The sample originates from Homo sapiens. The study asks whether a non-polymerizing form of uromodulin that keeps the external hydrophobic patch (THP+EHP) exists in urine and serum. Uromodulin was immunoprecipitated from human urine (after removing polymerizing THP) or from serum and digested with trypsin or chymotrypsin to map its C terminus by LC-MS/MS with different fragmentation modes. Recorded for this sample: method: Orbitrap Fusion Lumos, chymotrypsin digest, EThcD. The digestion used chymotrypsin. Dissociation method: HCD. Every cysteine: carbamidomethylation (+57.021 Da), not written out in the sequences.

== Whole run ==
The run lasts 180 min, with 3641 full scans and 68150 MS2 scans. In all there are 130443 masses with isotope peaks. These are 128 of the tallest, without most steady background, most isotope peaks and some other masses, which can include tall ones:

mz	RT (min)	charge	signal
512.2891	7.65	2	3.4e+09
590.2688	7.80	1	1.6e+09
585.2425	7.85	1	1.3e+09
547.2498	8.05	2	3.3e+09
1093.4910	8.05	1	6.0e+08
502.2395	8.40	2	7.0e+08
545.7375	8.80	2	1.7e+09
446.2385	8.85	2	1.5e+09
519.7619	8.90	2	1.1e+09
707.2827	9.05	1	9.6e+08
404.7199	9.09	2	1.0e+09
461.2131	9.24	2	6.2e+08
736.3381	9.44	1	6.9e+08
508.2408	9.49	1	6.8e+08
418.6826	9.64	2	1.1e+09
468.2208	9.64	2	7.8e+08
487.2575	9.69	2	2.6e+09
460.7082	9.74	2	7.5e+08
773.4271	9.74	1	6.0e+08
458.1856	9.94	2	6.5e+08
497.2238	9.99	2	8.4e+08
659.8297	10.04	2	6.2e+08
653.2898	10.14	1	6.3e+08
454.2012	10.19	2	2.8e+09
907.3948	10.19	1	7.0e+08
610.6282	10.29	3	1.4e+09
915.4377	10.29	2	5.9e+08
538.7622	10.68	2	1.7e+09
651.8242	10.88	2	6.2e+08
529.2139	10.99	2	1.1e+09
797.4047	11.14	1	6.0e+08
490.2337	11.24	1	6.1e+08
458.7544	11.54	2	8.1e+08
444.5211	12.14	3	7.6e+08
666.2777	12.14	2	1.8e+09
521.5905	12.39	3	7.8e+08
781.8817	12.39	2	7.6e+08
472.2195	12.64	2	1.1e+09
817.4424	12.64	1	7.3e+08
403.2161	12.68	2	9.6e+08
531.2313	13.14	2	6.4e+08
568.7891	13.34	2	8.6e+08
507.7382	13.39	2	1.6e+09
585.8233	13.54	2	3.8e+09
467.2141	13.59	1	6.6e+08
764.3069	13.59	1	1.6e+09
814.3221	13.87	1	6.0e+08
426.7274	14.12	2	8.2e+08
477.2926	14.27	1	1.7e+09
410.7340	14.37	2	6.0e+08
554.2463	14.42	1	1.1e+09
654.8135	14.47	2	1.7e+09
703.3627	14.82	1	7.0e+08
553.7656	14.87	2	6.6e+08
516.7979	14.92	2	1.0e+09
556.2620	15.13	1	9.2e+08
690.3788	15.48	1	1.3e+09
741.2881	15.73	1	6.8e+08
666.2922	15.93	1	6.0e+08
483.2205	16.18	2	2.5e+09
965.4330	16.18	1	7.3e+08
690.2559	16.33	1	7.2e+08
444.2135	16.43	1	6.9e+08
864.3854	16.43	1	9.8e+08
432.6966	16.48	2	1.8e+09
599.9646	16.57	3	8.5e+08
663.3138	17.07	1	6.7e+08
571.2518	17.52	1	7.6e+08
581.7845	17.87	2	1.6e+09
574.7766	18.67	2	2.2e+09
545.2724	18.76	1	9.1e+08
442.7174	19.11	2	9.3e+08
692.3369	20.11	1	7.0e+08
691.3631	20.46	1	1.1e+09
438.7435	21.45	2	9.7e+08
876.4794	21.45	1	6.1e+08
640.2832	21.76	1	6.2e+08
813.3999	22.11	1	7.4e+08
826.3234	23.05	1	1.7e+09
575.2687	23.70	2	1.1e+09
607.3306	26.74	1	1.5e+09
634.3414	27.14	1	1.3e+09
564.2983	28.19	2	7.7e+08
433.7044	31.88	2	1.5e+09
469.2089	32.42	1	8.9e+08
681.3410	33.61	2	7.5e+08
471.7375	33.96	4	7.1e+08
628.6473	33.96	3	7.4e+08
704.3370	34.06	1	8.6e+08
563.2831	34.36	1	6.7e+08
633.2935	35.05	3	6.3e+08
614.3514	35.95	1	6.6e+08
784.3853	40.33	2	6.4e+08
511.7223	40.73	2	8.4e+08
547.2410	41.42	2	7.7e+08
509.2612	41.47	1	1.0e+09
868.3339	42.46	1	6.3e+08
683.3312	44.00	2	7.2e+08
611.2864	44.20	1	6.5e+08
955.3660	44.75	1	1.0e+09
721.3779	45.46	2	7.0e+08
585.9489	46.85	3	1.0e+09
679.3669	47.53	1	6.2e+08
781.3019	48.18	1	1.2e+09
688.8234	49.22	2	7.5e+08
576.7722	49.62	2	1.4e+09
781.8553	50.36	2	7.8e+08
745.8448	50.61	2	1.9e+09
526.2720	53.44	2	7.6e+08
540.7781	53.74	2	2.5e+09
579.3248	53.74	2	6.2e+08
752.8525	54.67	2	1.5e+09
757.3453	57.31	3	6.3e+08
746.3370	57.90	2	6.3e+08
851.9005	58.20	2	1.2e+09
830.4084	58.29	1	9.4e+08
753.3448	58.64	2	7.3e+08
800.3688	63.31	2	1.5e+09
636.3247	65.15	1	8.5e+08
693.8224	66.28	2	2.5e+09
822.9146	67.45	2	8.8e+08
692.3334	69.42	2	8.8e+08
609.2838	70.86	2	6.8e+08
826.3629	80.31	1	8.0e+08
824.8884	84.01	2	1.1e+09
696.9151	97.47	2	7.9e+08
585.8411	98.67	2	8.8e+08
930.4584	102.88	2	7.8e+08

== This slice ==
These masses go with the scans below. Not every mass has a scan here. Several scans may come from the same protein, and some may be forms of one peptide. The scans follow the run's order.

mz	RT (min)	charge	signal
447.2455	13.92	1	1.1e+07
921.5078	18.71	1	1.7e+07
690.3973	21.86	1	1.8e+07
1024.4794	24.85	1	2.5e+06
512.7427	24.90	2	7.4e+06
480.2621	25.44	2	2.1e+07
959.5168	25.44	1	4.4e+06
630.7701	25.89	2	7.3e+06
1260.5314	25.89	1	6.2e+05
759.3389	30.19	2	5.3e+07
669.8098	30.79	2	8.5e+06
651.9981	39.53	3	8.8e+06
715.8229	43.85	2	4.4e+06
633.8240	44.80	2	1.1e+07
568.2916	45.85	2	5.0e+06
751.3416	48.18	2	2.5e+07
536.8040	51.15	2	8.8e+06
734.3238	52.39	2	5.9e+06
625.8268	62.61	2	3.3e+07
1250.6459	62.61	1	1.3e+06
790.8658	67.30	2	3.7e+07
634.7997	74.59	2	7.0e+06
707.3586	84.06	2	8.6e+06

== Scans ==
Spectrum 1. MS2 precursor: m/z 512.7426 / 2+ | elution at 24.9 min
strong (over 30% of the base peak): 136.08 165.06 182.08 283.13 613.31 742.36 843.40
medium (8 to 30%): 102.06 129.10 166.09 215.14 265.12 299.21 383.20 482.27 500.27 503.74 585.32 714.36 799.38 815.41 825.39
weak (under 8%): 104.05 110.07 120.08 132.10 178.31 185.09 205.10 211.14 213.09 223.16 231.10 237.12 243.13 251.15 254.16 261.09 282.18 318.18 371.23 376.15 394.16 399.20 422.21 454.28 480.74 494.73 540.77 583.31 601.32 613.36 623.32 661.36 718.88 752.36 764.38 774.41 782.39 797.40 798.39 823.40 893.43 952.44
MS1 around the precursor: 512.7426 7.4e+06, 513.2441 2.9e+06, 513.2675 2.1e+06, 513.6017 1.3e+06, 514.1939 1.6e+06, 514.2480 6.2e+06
Ions assigned:
182.08	y1
283.13	y2
254.16	b2
383.20	b3
482.27	b4
613.31	b5
742.36	b6
843.40	b7
422.21	b7^2+
265.12	y2-H2O
394.16	y3-H2O
825.39	b7-H2O
454.28	a4
585.32	a5
714.36	a6
815.41	a7
503.74	precursor-H2O^2+
213.09	int. ET-H2O
231.10	int. ET
261.09	int. ME
102.06	imm E
104.05	imm M
136.08	imm Y
Call: RPEVMETY
How sure: highly likely

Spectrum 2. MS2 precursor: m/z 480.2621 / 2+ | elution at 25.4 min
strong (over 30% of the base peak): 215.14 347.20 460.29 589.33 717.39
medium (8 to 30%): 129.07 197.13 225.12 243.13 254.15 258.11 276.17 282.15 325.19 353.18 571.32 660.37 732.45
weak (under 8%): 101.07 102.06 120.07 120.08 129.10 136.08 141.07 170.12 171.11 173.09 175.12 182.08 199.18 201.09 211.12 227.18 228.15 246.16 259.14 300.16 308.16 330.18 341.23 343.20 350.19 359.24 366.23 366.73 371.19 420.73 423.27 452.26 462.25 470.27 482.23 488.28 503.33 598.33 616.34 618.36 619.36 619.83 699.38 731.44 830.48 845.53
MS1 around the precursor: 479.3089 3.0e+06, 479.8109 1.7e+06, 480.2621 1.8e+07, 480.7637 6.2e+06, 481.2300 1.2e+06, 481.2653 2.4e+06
Ions assigned:
120.07	y1
276.17	y2
347.20	y3
460.29	y4
589.33	y5
660.37	y6
717.39	y7
830.48	y8
243.13	b2
300.16	b3
371.19	b4
420.73	b8^2+
259.14	y2-NH3
330.18	y3-NH3
571.32	y5-H2O
699.38	y7-H2O
350.19	y7-H2O^2+
225.12	b2-H2O
282.15	b3-H2O
353.18	b4-H2O
482.23	b5-H2O
102.06	a1
215.14	a2
343.20	a4
101.07	int. GA-CO
129.07	int. GA
171.11	int. LG
173.09	int. AE-CO
201.09	int. AE
228.15	int. AR
258.11	int. GAE
341.23	int. IAR
470.27	int. EIAR
Call: ELGAEIART
How sure: almost certain

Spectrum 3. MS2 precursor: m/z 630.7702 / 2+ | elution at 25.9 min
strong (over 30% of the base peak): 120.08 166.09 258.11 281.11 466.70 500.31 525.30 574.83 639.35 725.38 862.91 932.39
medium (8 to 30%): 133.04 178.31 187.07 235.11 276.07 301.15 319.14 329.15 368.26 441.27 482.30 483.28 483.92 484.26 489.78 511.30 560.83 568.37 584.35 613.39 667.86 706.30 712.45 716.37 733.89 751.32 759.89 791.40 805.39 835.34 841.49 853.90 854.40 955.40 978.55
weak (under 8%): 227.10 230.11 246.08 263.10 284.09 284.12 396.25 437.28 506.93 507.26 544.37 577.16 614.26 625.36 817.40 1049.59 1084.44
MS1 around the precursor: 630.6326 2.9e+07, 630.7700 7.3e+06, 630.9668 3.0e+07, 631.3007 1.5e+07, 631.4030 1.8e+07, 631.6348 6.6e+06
Ions assigned:
319.14	y2
706.30	y6
835.34	y7
932.39	y8
466.70	y8^2+
187.07	b2
258.11	b3
329.15	b4
230.11	a3
301.15	a4
Call: ADAAPEGMAQHY
How sure: almost certain

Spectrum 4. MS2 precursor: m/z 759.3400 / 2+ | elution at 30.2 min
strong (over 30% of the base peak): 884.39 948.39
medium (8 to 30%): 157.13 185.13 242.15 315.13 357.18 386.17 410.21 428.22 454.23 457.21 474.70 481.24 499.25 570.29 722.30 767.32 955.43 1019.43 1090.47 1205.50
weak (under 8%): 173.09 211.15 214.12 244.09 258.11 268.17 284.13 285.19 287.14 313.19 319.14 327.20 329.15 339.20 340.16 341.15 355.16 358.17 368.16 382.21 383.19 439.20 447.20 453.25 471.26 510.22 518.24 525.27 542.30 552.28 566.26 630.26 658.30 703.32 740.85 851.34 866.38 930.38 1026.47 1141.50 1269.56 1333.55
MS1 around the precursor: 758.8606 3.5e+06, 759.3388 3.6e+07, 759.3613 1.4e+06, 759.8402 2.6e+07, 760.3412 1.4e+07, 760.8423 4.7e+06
Ions assigned:
319.14	y2
447.20	y3
518.24	y4
722.30	y6
851.34	y7
948.39	y8
474.70	y8^2+
1019.43	y9
510.22	y9^2+
1090.47	y10
1205.50	y11
1333.55	y13
185.13	b2
242.15	b3
313.19	b4
428.22	b5
499.25	b6
570.29	b7
658.30	y6-CH4SO
884.39	y8-CH4SO
930.38	y8-H2O
955.43	y9-CH4SO
1026.47	y10-CH4SO
1141.50	y11-CH4SO
630.26	y12-NH3^2+
1269.56	y13-CH4SO
410.21	b5-H2O
481.24	b6-H2O
552.28	b7-H2O
157.13	a2
285.19	a4
471.26	a6
542.30	a7
244.09	int. GAD
258.11	int. ADA
284.13	int. PEG
315.13	int. GADA
329.15	int. ADAA
355.16	int. DAAP
357.18	int. LGAD
Call: ALGADAAPEGM(+15.99)AQHY
How sure: almost certain

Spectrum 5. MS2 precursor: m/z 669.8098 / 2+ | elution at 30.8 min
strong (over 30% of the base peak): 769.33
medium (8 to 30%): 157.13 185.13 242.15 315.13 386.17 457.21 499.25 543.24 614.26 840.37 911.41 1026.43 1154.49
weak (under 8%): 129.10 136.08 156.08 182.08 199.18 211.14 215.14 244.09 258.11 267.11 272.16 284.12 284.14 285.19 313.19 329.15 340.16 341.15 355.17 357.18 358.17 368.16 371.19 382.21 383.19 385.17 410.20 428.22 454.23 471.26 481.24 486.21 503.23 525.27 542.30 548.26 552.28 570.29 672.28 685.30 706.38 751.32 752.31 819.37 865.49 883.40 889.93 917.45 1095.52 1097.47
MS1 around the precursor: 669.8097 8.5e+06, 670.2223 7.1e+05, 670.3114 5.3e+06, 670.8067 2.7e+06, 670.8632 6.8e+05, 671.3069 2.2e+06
Against scan 4, this peptide measures about 179.06 Da lighter. Recurring here: scan 4's b2, b3, b4, b5, b6 and b7. Moved by the same mass, divided by the ion's charge: that scan's y6 to 543.24 (y5 here), y7 to 672.28 (y6 here), y8 to 769.33 (y7 here), y8^2+ to 385.17 (y7^2+ here), y9 to 840.37 (y8 here).
Ions assigned:
156.08	y1
284.14	y2
355.17	y3
543.24	y5
672.28	y6
769.33	y7
385.17	y7^2+
840.37	y8
911.41	y9
1026.43	y10
1097.47	y11
1154.49	y12
185.13	b2
242.15	b3
313.19	b4
428.22	b5
499.25	b6
570.29	b7
267.11	y2-NH3
751.32	y7-H2O
752.31	y7-NH3
410.20	b5-H2O
481.24	b6-H2O
552.28	b7-H2O
157.13	a2
285.19	a4
471.26	a6
542.30	a7
244.09	int. GAD
258.11	int. ADA
284.12	int. PEG
315.13	int. GADA
329.15	int. ADAA
357.18	int. LGAD
486.21	int. PEGMA
614.26	int. PEGMAQ
Call: ALGADAAPEGMAQH
How sure: almost certain

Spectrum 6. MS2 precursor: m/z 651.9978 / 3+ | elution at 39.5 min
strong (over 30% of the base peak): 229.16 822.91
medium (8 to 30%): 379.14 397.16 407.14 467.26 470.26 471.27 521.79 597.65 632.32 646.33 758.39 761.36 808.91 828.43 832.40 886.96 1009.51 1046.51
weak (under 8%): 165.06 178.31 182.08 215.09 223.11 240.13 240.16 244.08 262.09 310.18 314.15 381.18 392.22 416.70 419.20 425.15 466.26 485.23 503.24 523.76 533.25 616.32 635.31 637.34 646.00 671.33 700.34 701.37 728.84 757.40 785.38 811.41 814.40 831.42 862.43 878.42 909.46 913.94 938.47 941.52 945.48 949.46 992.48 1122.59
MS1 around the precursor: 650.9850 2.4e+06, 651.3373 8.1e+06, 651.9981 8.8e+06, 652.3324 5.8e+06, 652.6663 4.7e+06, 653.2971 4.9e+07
Ions assigned:
182.08	y1
310.18	y2
938.47	y7
1009.51	y8
1122.59	y9
419.20	b3
533.25	b5
632.32	b6
761.36	b7
381.18	b7^2+
832.40	b8
416.70	b8^2+
945.48	b9
637.34	b12^2+
701.37	b13^2+
758.39	b14^2+
822.91	b15^2+
886.96	b16^2+
992.48	y8-NH3
814.40	b15-NH3^2+
646.00	precursor-H2O^3+
646.33	precursor-NH3^3+
Call: RFDGGVEAIATRQNEKY
How sure: almost certain

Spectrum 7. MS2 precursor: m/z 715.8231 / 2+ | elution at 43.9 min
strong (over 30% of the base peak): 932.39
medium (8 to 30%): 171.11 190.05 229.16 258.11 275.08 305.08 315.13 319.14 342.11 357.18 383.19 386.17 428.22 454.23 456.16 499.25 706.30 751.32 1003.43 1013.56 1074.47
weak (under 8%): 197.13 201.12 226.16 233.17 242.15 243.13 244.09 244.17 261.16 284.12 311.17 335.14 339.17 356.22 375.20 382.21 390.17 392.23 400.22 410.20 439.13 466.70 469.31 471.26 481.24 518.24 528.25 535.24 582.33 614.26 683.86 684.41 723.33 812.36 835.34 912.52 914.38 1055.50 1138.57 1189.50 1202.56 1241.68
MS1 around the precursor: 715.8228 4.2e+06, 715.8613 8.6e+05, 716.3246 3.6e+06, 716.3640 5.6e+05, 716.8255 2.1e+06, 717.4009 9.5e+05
Relative to scan 3, the neutral mass is about 170.11 Da heavier. The peaks in common include that scan's y2, y6, y7, y8 and y8^2+. Moved by the same mass: that scan's b2 to 357.18 (b4 here), b3 to 428.22 (b5 here), b4 to 499.25 (b6 here).
Ions assigned:
319.14	y2
518.24	y4
706.30	y6
835.34	y7
932.39	y8
466.70	y8^2+
1003.43	y9
1074.47	y10
1189.50	y11
171.11	b2
242.15	b3
357.18	b4
428.22	b5
499.25	b6
914.38	y8-H2O
339.17	b4-H2O
410.20	b5-H2O
481.24	b6-H2O
400.22	a5
471.26	a6
244.09	int. GAD
258.11	int. ADA
284.12	int. PEG
315.13	int. GADA
614.26	int. PEGMAQ
Call: LGADAAPEGMAQHY
How sure: almost certain

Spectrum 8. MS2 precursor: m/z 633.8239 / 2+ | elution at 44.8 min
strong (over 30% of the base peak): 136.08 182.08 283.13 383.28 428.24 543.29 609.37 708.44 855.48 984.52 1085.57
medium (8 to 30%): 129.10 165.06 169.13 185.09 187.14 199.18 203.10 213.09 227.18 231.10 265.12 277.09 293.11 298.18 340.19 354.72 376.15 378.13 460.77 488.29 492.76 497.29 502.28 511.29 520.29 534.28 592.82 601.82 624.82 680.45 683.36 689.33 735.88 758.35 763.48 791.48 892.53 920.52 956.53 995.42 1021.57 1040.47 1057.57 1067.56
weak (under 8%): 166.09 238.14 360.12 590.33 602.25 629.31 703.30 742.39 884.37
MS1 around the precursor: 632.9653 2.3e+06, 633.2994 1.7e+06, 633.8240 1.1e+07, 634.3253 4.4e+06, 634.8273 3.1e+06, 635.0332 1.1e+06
Compared with scan 1, this peptide measures about 242.16 Da heavier. Recurring here: that scan's y1 and y2. Moved by the same mass, divided by the ion's charge: that scan's b5 to 855.48 (b7 here), b6 to 984.52 (b8 here), b7 to 1085.57 (b9 here), b7^2+ to 543.29 (b9^2+ here).
Ions assigned:
182.08	y1
283.13	y2
884.37	y7
1040.47	y8
227.18	b2
383.28	b3
609.37	b5
708.44	b6
354.72	b6^2+
855.48	b7
428.24	b7^2+
984.52	b8
492.76	b8^2+
1085.57	b9
543.29	b9^2+
265.12	y2-H2O
791.48	b7-CH4SO
920.52	b8-CH4SO
1021.57	b9-CH4SO
1067.56	b9-H2O
534.28	b9-H2O^2+
199.18	a2
680.45	a6
956.53	a8
1057.57	a9
624.82	precursor-H2O^2+
203.10	int. ET-CO
213.09	int. ET-H2O
231.10	int. ET
277.09	int. M(+15.99)E
360.12	int. M(+15.99)ET-H2O
376.15	int. EVM(+15.99)
378.13	int. M(+15.99)ET
602.25	int. PEVM(+15.99)E
703.30	int. PEVM(+15.99)ET
136.08	imm Y
Call: ILRPEVM(+15.99)ETY
How sure: almost certain

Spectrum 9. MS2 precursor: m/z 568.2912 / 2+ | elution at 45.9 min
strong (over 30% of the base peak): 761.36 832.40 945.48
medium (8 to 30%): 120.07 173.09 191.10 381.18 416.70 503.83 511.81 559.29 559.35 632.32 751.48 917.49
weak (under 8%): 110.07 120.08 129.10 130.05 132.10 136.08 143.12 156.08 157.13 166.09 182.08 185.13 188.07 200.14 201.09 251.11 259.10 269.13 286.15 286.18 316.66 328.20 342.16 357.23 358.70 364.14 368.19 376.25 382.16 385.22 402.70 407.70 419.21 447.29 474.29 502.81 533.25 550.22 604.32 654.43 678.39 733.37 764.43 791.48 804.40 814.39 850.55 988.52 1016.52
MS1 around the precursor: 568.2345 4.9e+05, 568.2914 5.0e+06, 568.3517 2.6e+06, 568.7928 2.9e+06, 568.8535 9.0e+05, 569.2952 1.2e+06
Ions assigned:
120.07	y1
191.10	y2
419.21	b3
533.25	b5
632.32	b6
316.66	b6^2+
761.36	b7
381.18	b7^2+
832.40	b8
416.70	b8^2+
945.48	b9
1016.52	b10
173.09	y2-H2O
286.18	y3-H2O
814.39	b8-H2O
407.70	b8-H2O^2+
604.32	a6
733.37	a7
804.40	a8
917.49	a9
988.52	a10
559.29	precursor-H2O^2+
157.13	int. AI-CO
185.13	int. AI
201.09	int. EA
120.08	imm F
Call: RDFGGVEAIAT
How sure: more likely than not
Lower-ranked matches: RFDGGVEAIAT (less likely)
Two adjacent residues could be the other way round.

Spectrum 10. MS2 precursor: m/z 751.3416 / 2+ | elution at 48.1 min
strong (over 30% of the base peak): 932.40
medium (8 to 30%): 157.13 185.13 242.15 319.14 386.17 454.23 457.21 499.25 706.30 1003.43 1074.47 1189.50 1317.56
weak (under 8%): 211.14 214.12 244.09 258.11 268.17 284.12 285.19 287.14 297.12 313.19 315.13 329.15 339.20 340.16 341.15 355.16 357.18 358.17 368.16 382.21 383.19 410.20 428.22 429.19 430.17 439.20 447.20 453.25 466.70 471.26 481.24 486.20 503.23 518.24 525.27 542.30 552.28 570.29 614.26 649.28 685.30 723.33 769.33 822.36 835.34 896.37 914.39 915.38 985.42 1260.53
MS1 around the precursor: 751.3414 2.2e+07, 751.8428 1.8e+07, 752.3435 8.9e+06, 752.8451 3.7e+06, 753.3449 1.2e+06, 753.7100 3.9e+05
Against scan 4, the neutral mass is about 16.00 Da lighter. Shared peaks include that scan's b3, b4, b5, b6, b7, y2, y3 and y4. Moved by the same mass, divided by the ion's charge: scan 4's y6 to 706.30, y7 to 835.34, y8 to 932.40, y8^2+ to 466.70, y9 to 1003.43.
Ions assigned:
319.14	y2
447.20	y3
518.24	y4
649.28	y5
706.30	y6
835.34	y7
932.40	y8
466.70	y8^2+
1003.43	y9
1074.47	y10
1189.50	y11
1260.53	y12
1317.56	y13
185.13	b2
242.15	b3
313.19	b4
428.22	b5
499.25	b6
570.29	b7
429.19	y3-H2O
430.17	y3-NH3
914.39	y8-H2O
915.38	y8-NH3
985.42	y9-H2O
410.20	b5-H2O
481.24	b6-H2O
552.28	b7-H2O
157.13	a2
285.19	a4
471.26	a6
542.30	a7
244.09	int. GAD
258.11	int. ADA
284.12	int. PEG
315.13	int. GADA
329.15	int. ADAA
355.16	int. DAAP
357.18	int. LGAD
486.20	int. PEGMA
614.26	int. PEGMAQ
Call: ALGADAAPEGMAQHY
How sure: almost certain

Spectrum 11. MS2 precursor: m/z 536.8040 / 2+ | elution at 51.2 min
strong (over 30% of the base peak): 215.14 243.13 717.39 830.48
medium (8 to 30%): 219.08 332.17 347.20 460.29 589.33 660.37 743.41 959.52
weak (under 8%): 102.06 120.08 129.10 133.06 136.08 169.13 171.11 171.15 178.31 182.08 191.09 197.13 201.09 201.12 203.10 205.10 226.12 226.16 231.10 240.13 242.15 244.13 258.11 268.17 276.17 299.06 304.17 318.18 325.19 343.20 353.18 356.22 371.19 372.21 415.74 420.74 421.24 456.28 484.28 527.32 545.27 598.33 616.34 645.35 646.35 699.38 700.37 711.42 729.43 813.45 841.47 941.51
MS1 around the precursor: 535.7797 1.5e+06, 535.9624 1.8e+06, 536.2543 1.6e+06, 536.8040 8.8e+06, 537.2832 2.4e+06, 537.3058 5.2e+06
Compared with scan 2, the neutral mass is about 113.08 Da heavier. The peaks in common include scan 2's y2, y3, y4, y5, y6, y7 and y8. Shifted by that mass: scan 2's b2 to 356.22 (b3 here), b4 to 484.28 (b5 here).
Ions assigned:
276.17	y2
347.20	y3
460.29	y4
589.33	y5
660.37	y6
717.39	y7
830.48	y8
415.74	y8^2+
959.52	y9
243.13	b2
356.22	b3
484.28	b5
102.06	y1-H2O
699.38	y7-H2O
700.37	y7-NH3
813.45	y8-NH3
941.51	y9-H2O
215.14	a2
456.28	a5
171.11	int. LG
201.09	int. AE
242.15	int. LGA
258.11	int. GAE
371.19	int. ELGA
Call: LELGAEIART
How sure: almost certain

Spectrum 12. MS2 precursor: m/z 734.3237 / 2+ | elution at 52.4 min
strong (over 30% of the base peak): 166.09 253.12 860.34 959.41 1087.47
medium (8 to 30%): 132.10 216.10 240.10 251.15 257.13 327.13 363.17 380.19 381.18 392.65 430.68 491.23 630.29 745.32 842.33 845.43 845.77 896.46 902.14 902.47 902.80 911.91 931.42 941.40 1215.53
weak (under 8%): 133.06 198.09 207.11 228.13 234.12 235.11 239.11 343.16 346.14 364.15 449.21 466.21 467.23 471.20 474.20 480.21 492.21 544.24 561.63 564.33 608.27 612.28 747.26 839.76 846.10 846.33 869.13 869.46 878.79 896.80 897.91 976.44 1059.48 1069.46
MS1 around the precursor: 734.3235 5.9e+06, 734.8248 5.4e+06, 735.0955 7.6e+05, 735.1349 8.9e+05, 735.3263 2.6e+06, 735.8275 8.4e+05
Ions assigned:
166.09	y1
253.12	y2
381.18	y3
251.15	b2
380.19	b3
467.23	b4
630.29	b5
745.32	b6
860.34	b7
430.68	b7^2+
959.41	b8
480.21	b8^2+
1087.47	b9
544.24	b9^2+
1215.53	b10
608.27	b10^2+
235.11	y2-H2O
363.17	y3-H2O
364.15	y3-NH3
491.23	y4-H2O
492.21	y4-NH3
612.28	b5-H2O
842.33	b7-H2O
941.40	b8-H2O
471.20	b8-H2O^2+
1069.46	b9-H2O
931.42	a8
1059.48	a9
198.09	int. QS-H2O
216.10	int. QS
228.13	int. VQ
257.13	int. QQ
343.16	int. DVQ
Call: LHESYDDVQQSF
How sure: almost certain

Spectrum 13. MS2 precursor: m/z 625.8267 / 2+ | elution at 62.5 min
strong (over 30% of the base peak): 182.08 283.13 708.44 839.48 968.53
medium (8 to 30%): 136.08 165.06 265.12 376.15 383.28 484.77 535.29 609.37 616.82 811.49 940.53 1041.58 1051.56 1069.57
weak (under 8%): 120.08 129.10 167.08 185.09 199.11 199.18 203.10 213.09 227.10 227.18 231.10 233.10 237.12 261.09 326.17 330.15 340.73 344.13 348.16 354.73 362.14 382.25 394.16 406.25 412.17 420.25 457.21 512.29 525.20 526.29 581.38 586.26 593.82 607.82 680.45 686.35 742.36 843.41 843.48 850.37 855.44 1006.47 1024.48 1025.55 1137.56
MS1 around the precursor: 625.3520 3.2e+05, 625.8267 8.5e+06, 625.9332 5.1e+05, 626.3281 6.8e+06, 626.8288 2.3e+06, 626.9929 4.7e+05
Against scan 8, this peptide measures about 15.99 Da lighter. Recurring here: scan 8's b2, b3, b5, b6, b6^2+, y1 and y2. Shifted by that mass, divided by the ion's charge: scan 8's b7 to 839.48, b7^2+ to 420.25, b8 to 968.53, b8^2+ to 484.77, b9 to 1069.57.
Ions assigned:
182.08	y1
283.13	y2
412.17	y3
1024.48	y8
1137.56	y9
227.18	b2
383.28	b3
609.37	b5
708.44	b6
354.73	b6^2+
839.48	b7
420.25	b7^2+
968.53	b8
484.77	b8^2+
1069.57	b9
535.29	b9^2+
265.12	y2-H2O
394.16	y3-H2O
525.20	y4-H2O
850.37	y7-H2O
1006.47	y8-H2O
1051.56	b9-H2O
526.29	b9-H2O^2+
199.18	a2
581.38	a5
680.45	a6
811.49	a7
940.53	a8
1041.58	a9
616.82	precursor-H2O^2+
199.11	int. PE-CO
203.10	int. ET-CO
213.09	int. ET-H2O
227.10	int. PE
231.10	int. ET
233.10	int. ME-CO
261.09	int. ME
326.17	int. PEV
344.13	int. MET-H2O
362.14	int. MET
457.21	int. PEVM
586.26	int. PEVME
136.08	imm Y
Call: ILRPEVMETY
How sure: almost certain

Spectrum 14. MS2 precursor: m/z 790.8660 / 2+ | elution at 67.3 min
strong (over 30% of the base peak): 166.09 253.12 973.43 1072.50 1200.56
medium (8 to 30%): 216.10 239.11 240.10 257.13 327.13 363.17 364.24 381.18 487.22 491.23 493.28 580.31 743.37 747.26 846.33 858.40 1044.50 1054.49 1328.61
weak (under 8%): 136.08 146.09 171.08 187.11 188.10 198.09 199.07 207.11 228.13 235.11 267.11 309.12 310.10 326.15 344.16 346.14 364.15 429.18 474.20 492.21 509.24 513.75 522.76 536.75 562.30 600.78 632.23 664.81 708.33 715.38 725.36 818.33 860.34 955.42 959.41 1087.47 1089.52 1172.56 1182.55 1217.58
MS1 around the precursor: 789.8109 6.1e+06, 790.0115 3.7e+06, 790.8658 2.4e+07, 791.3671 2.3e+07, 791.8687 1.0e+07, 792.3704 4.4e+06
Compared with scan 12, this peptide measures about 113.08 Da heavier. The peaks in common include scan 12's y1, y2 and y3. Shifted by that mass: scan 12's b2 to 364.24 (b3 here), b3 to 493.28 (b4 here), b4 to 580.31 (b5 here), b5 to 743.37 (b6 here), b6 to 858.40 (b7 here).
Ions assigned:
166.09	y1
253.12	y2
381.18	y3
509.24	y4
364.24	b3
493.28	b4
580.31	b5
743.37	b6
858.40	b7
973.43	b8
487.22	b8^2+
1072.50	b9
536.75	b9^2+
1200.56	b10
600.78	b10^2+
1328.61	b11
664.81	b11^2+
708.33	b12^2+
235.11	y2-H2O
363.17	y3-H2O
364.15	y3-NH3
491.23	y4-H2O
492.21	y4-NH3
562.30	b5-H2O
725.36	b6-H2O
955.42	b8-H2O
1054.49	b9-H2O
1182.55	b10-H2O
715.38	a6
1044.50	a9
1172.56	a10
188.10	int. QS-CO
198.09	int. QS-H2O
216.10	int. QS
228.13	int. VQ
239.11	int. HE-CO
257.13	int. QQ
267.11	int. HE
326.15	int. QQS-H2O
344.16	int. QQS
136.08	imm Y
Call: LLHESYDDVQQSF
How sure: almost certain

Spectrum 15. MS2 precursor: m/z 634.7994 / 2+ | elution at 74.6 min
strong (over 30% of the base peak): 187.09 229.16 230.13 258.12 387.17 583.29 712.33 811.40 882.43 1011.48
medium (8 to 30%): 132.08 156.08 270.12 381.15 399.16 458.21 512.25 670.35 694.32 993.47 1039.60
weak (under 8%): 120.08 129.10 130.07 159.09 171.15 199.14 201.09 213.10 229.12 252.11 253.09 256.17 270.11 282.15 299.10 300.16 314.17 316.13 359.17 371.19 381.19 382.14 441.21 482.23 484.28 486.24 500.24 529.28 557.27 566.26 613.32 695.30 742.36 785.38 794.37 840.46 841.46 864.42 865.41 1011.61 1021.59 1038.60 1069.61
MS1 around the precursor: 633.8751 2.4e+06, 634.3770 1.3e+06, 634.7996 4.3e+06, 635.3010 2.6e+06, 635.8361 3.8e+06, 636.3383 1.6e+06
Ions assigned:
156.08	y1
270.12	y2
399.16	y3
512.25	y4
583.29	y5
712.33	y6
811.40	y7
882.43	y8
1011.48	y9
258.12	b2
387.17	b3
458.21	b4
557.27	b5
252.11	y2-H2O
253.09	y2-NH3
381.15	y3-H2O
382.14	y3-NH3
566.26	y5-NH3
694.32	y6-H2O
695.30	y6-NH3
794.37	y7-NH3
864.42	y8-H2O
865.41	y8-NH3
993.47	y9-H2O
230.13	a2
359.17	a3
529.28	a5
201.09	int. EA
229.12	int. VE
282.15	int. EAV-H2O
300.16	int. EAV
314.17	int. EAL
316.13	int. WE
371.19	int. AVEA
486.24	int. WEAV
159.09	imm W
Call: AWEAVEALENH
How sure: almost certain

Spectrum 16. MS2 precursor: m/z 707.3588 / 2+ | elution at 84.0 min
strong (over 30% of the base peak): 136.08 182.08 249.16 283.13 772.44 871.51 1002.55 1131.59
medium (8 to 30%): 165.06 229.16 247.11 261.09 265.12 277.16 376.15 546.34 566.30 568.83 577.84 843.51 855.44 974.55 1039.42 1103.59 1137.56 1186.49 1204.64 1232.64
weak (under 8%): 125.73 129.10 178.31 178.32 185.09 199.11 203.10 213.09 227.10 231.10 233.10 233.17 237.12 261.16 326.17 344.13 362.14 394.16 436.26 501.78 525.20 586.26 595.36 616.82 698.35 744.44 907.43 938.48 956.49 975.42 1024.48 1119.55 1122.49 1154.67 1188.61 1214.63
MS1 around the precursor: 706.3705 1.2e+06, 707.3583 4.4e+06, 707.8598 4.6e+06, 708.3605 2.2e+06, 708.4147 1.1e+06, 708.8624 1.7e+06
Against scan 13, the neutral mass is about 163.06 Da heavier. Shared peaks include that scan's y1, y2, y8 and y9. Shifted by that mass, divided by the ion's charge: scan 13's b3 to 546.34 (b4 here), b5 to 772.44 (b6 here), b6 to 871.51 (b7 here), b6^2+ to 436.26 (b7^2+ here), b7 to 1002.55 (b8 here).
Ions assigned:
182.08	y1
283.13	y2
1024.48	y8
1137.56	y9
277.16	b2
546.34	b4
772.44	b6
871.51	b7
436.26	b7^2+
1002.55	b8
501.78	b8^2+
1131.59	b9
566.30	b9^2+
1232.64	b10
616.82	b10^2+
265.12	y2-H2O
394.16	y3-H2O
525.20	y4-H2O
1119.55	y9-H2O
1214.63	b10-H2O
249.16	a2
744.44	a6
843.51	a7
974.55	a8
1103.59	a9
1204.64	a10
698.35	precursor-H2O^2+
199.11	int. PE-CO
203.10	int. ET-CO
213.09	int. ET-H2O
227.10	int. PE
231.10	int. ET
233.10	int. ME-CO
261.09	int. ME
326.17	int. PEV
344.13	int. MET-H2O
362.14	int. MET
586.26	int. PEVME
136.08	imm Y
Call: YILRPEVMETY
How sure: almost certain

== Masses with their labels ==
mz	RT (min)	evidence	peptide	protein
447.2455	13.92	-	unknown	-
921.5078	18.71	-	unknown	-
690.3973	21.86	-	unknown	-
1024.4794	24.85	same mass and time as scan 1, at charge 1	RPEVMETY	MAN1A1
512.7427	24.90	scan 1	RPEVMETY	MAN1A1
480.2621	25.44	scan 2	ELGAEIART	MAN1A1 (or a close relative)
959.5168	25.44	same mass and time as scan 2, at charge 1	ELGAEIART	MAN1A1 (or a close relative)
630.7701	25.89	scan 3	ADAAPEGMAQHY	MAN1A1
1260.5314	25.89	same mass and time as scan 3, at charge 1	ADAAPEGMAQHY	MAN1A1
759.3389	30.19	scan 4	ALGADAAPEGM(+15.99)AQHY	MAN1A1
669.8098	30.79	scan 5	ALGADAAPEGMAQH	MAN1A1
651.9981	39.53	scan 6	RFDGGVEAIATRQNEKY	MAN1A1
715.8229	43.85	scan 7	LGADAAPEGMAQHY	MAN1A1
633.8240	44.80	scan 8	ILRPEVM(+15.99)ETY	MAN1A1
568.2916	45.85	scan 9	RDFGGVEAIAT (uncertain)	-
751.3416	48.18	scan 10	ALGADAAPEGMAQHY	MAN1A1
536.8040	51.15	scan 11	LELGAEIART	MAN1A1 (or a close relative)
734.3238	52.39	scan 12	LHESYDDVQQSF	MAN1A1
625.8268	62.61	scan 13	ILRPEVMETY	MAN1A1
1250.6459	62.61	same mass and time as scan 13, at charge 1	ILRPEVMETY	MAN1A1
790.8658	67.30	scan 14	LLHESYDDVQQSF	MAN1A1
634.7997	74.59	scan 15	AWEAVEALENH	MAN1A1
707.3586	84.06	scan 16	YILRPEVMETY	MAN1A1

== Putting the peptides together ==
- Scans 1, 2, 3, 4, 5, 6, 7, 8, 10, 11, 12, 13, 14, 15 and 16: 13 peptides of Mannosyl-oligosaccharide 1,2-alpha-mannosidase IA (MAN1A1, P33908). These scans cover residues 483-507, 525-552, 568-578 and 593-605 of its 653 residues. 2 of the peptides could also come from a close relative.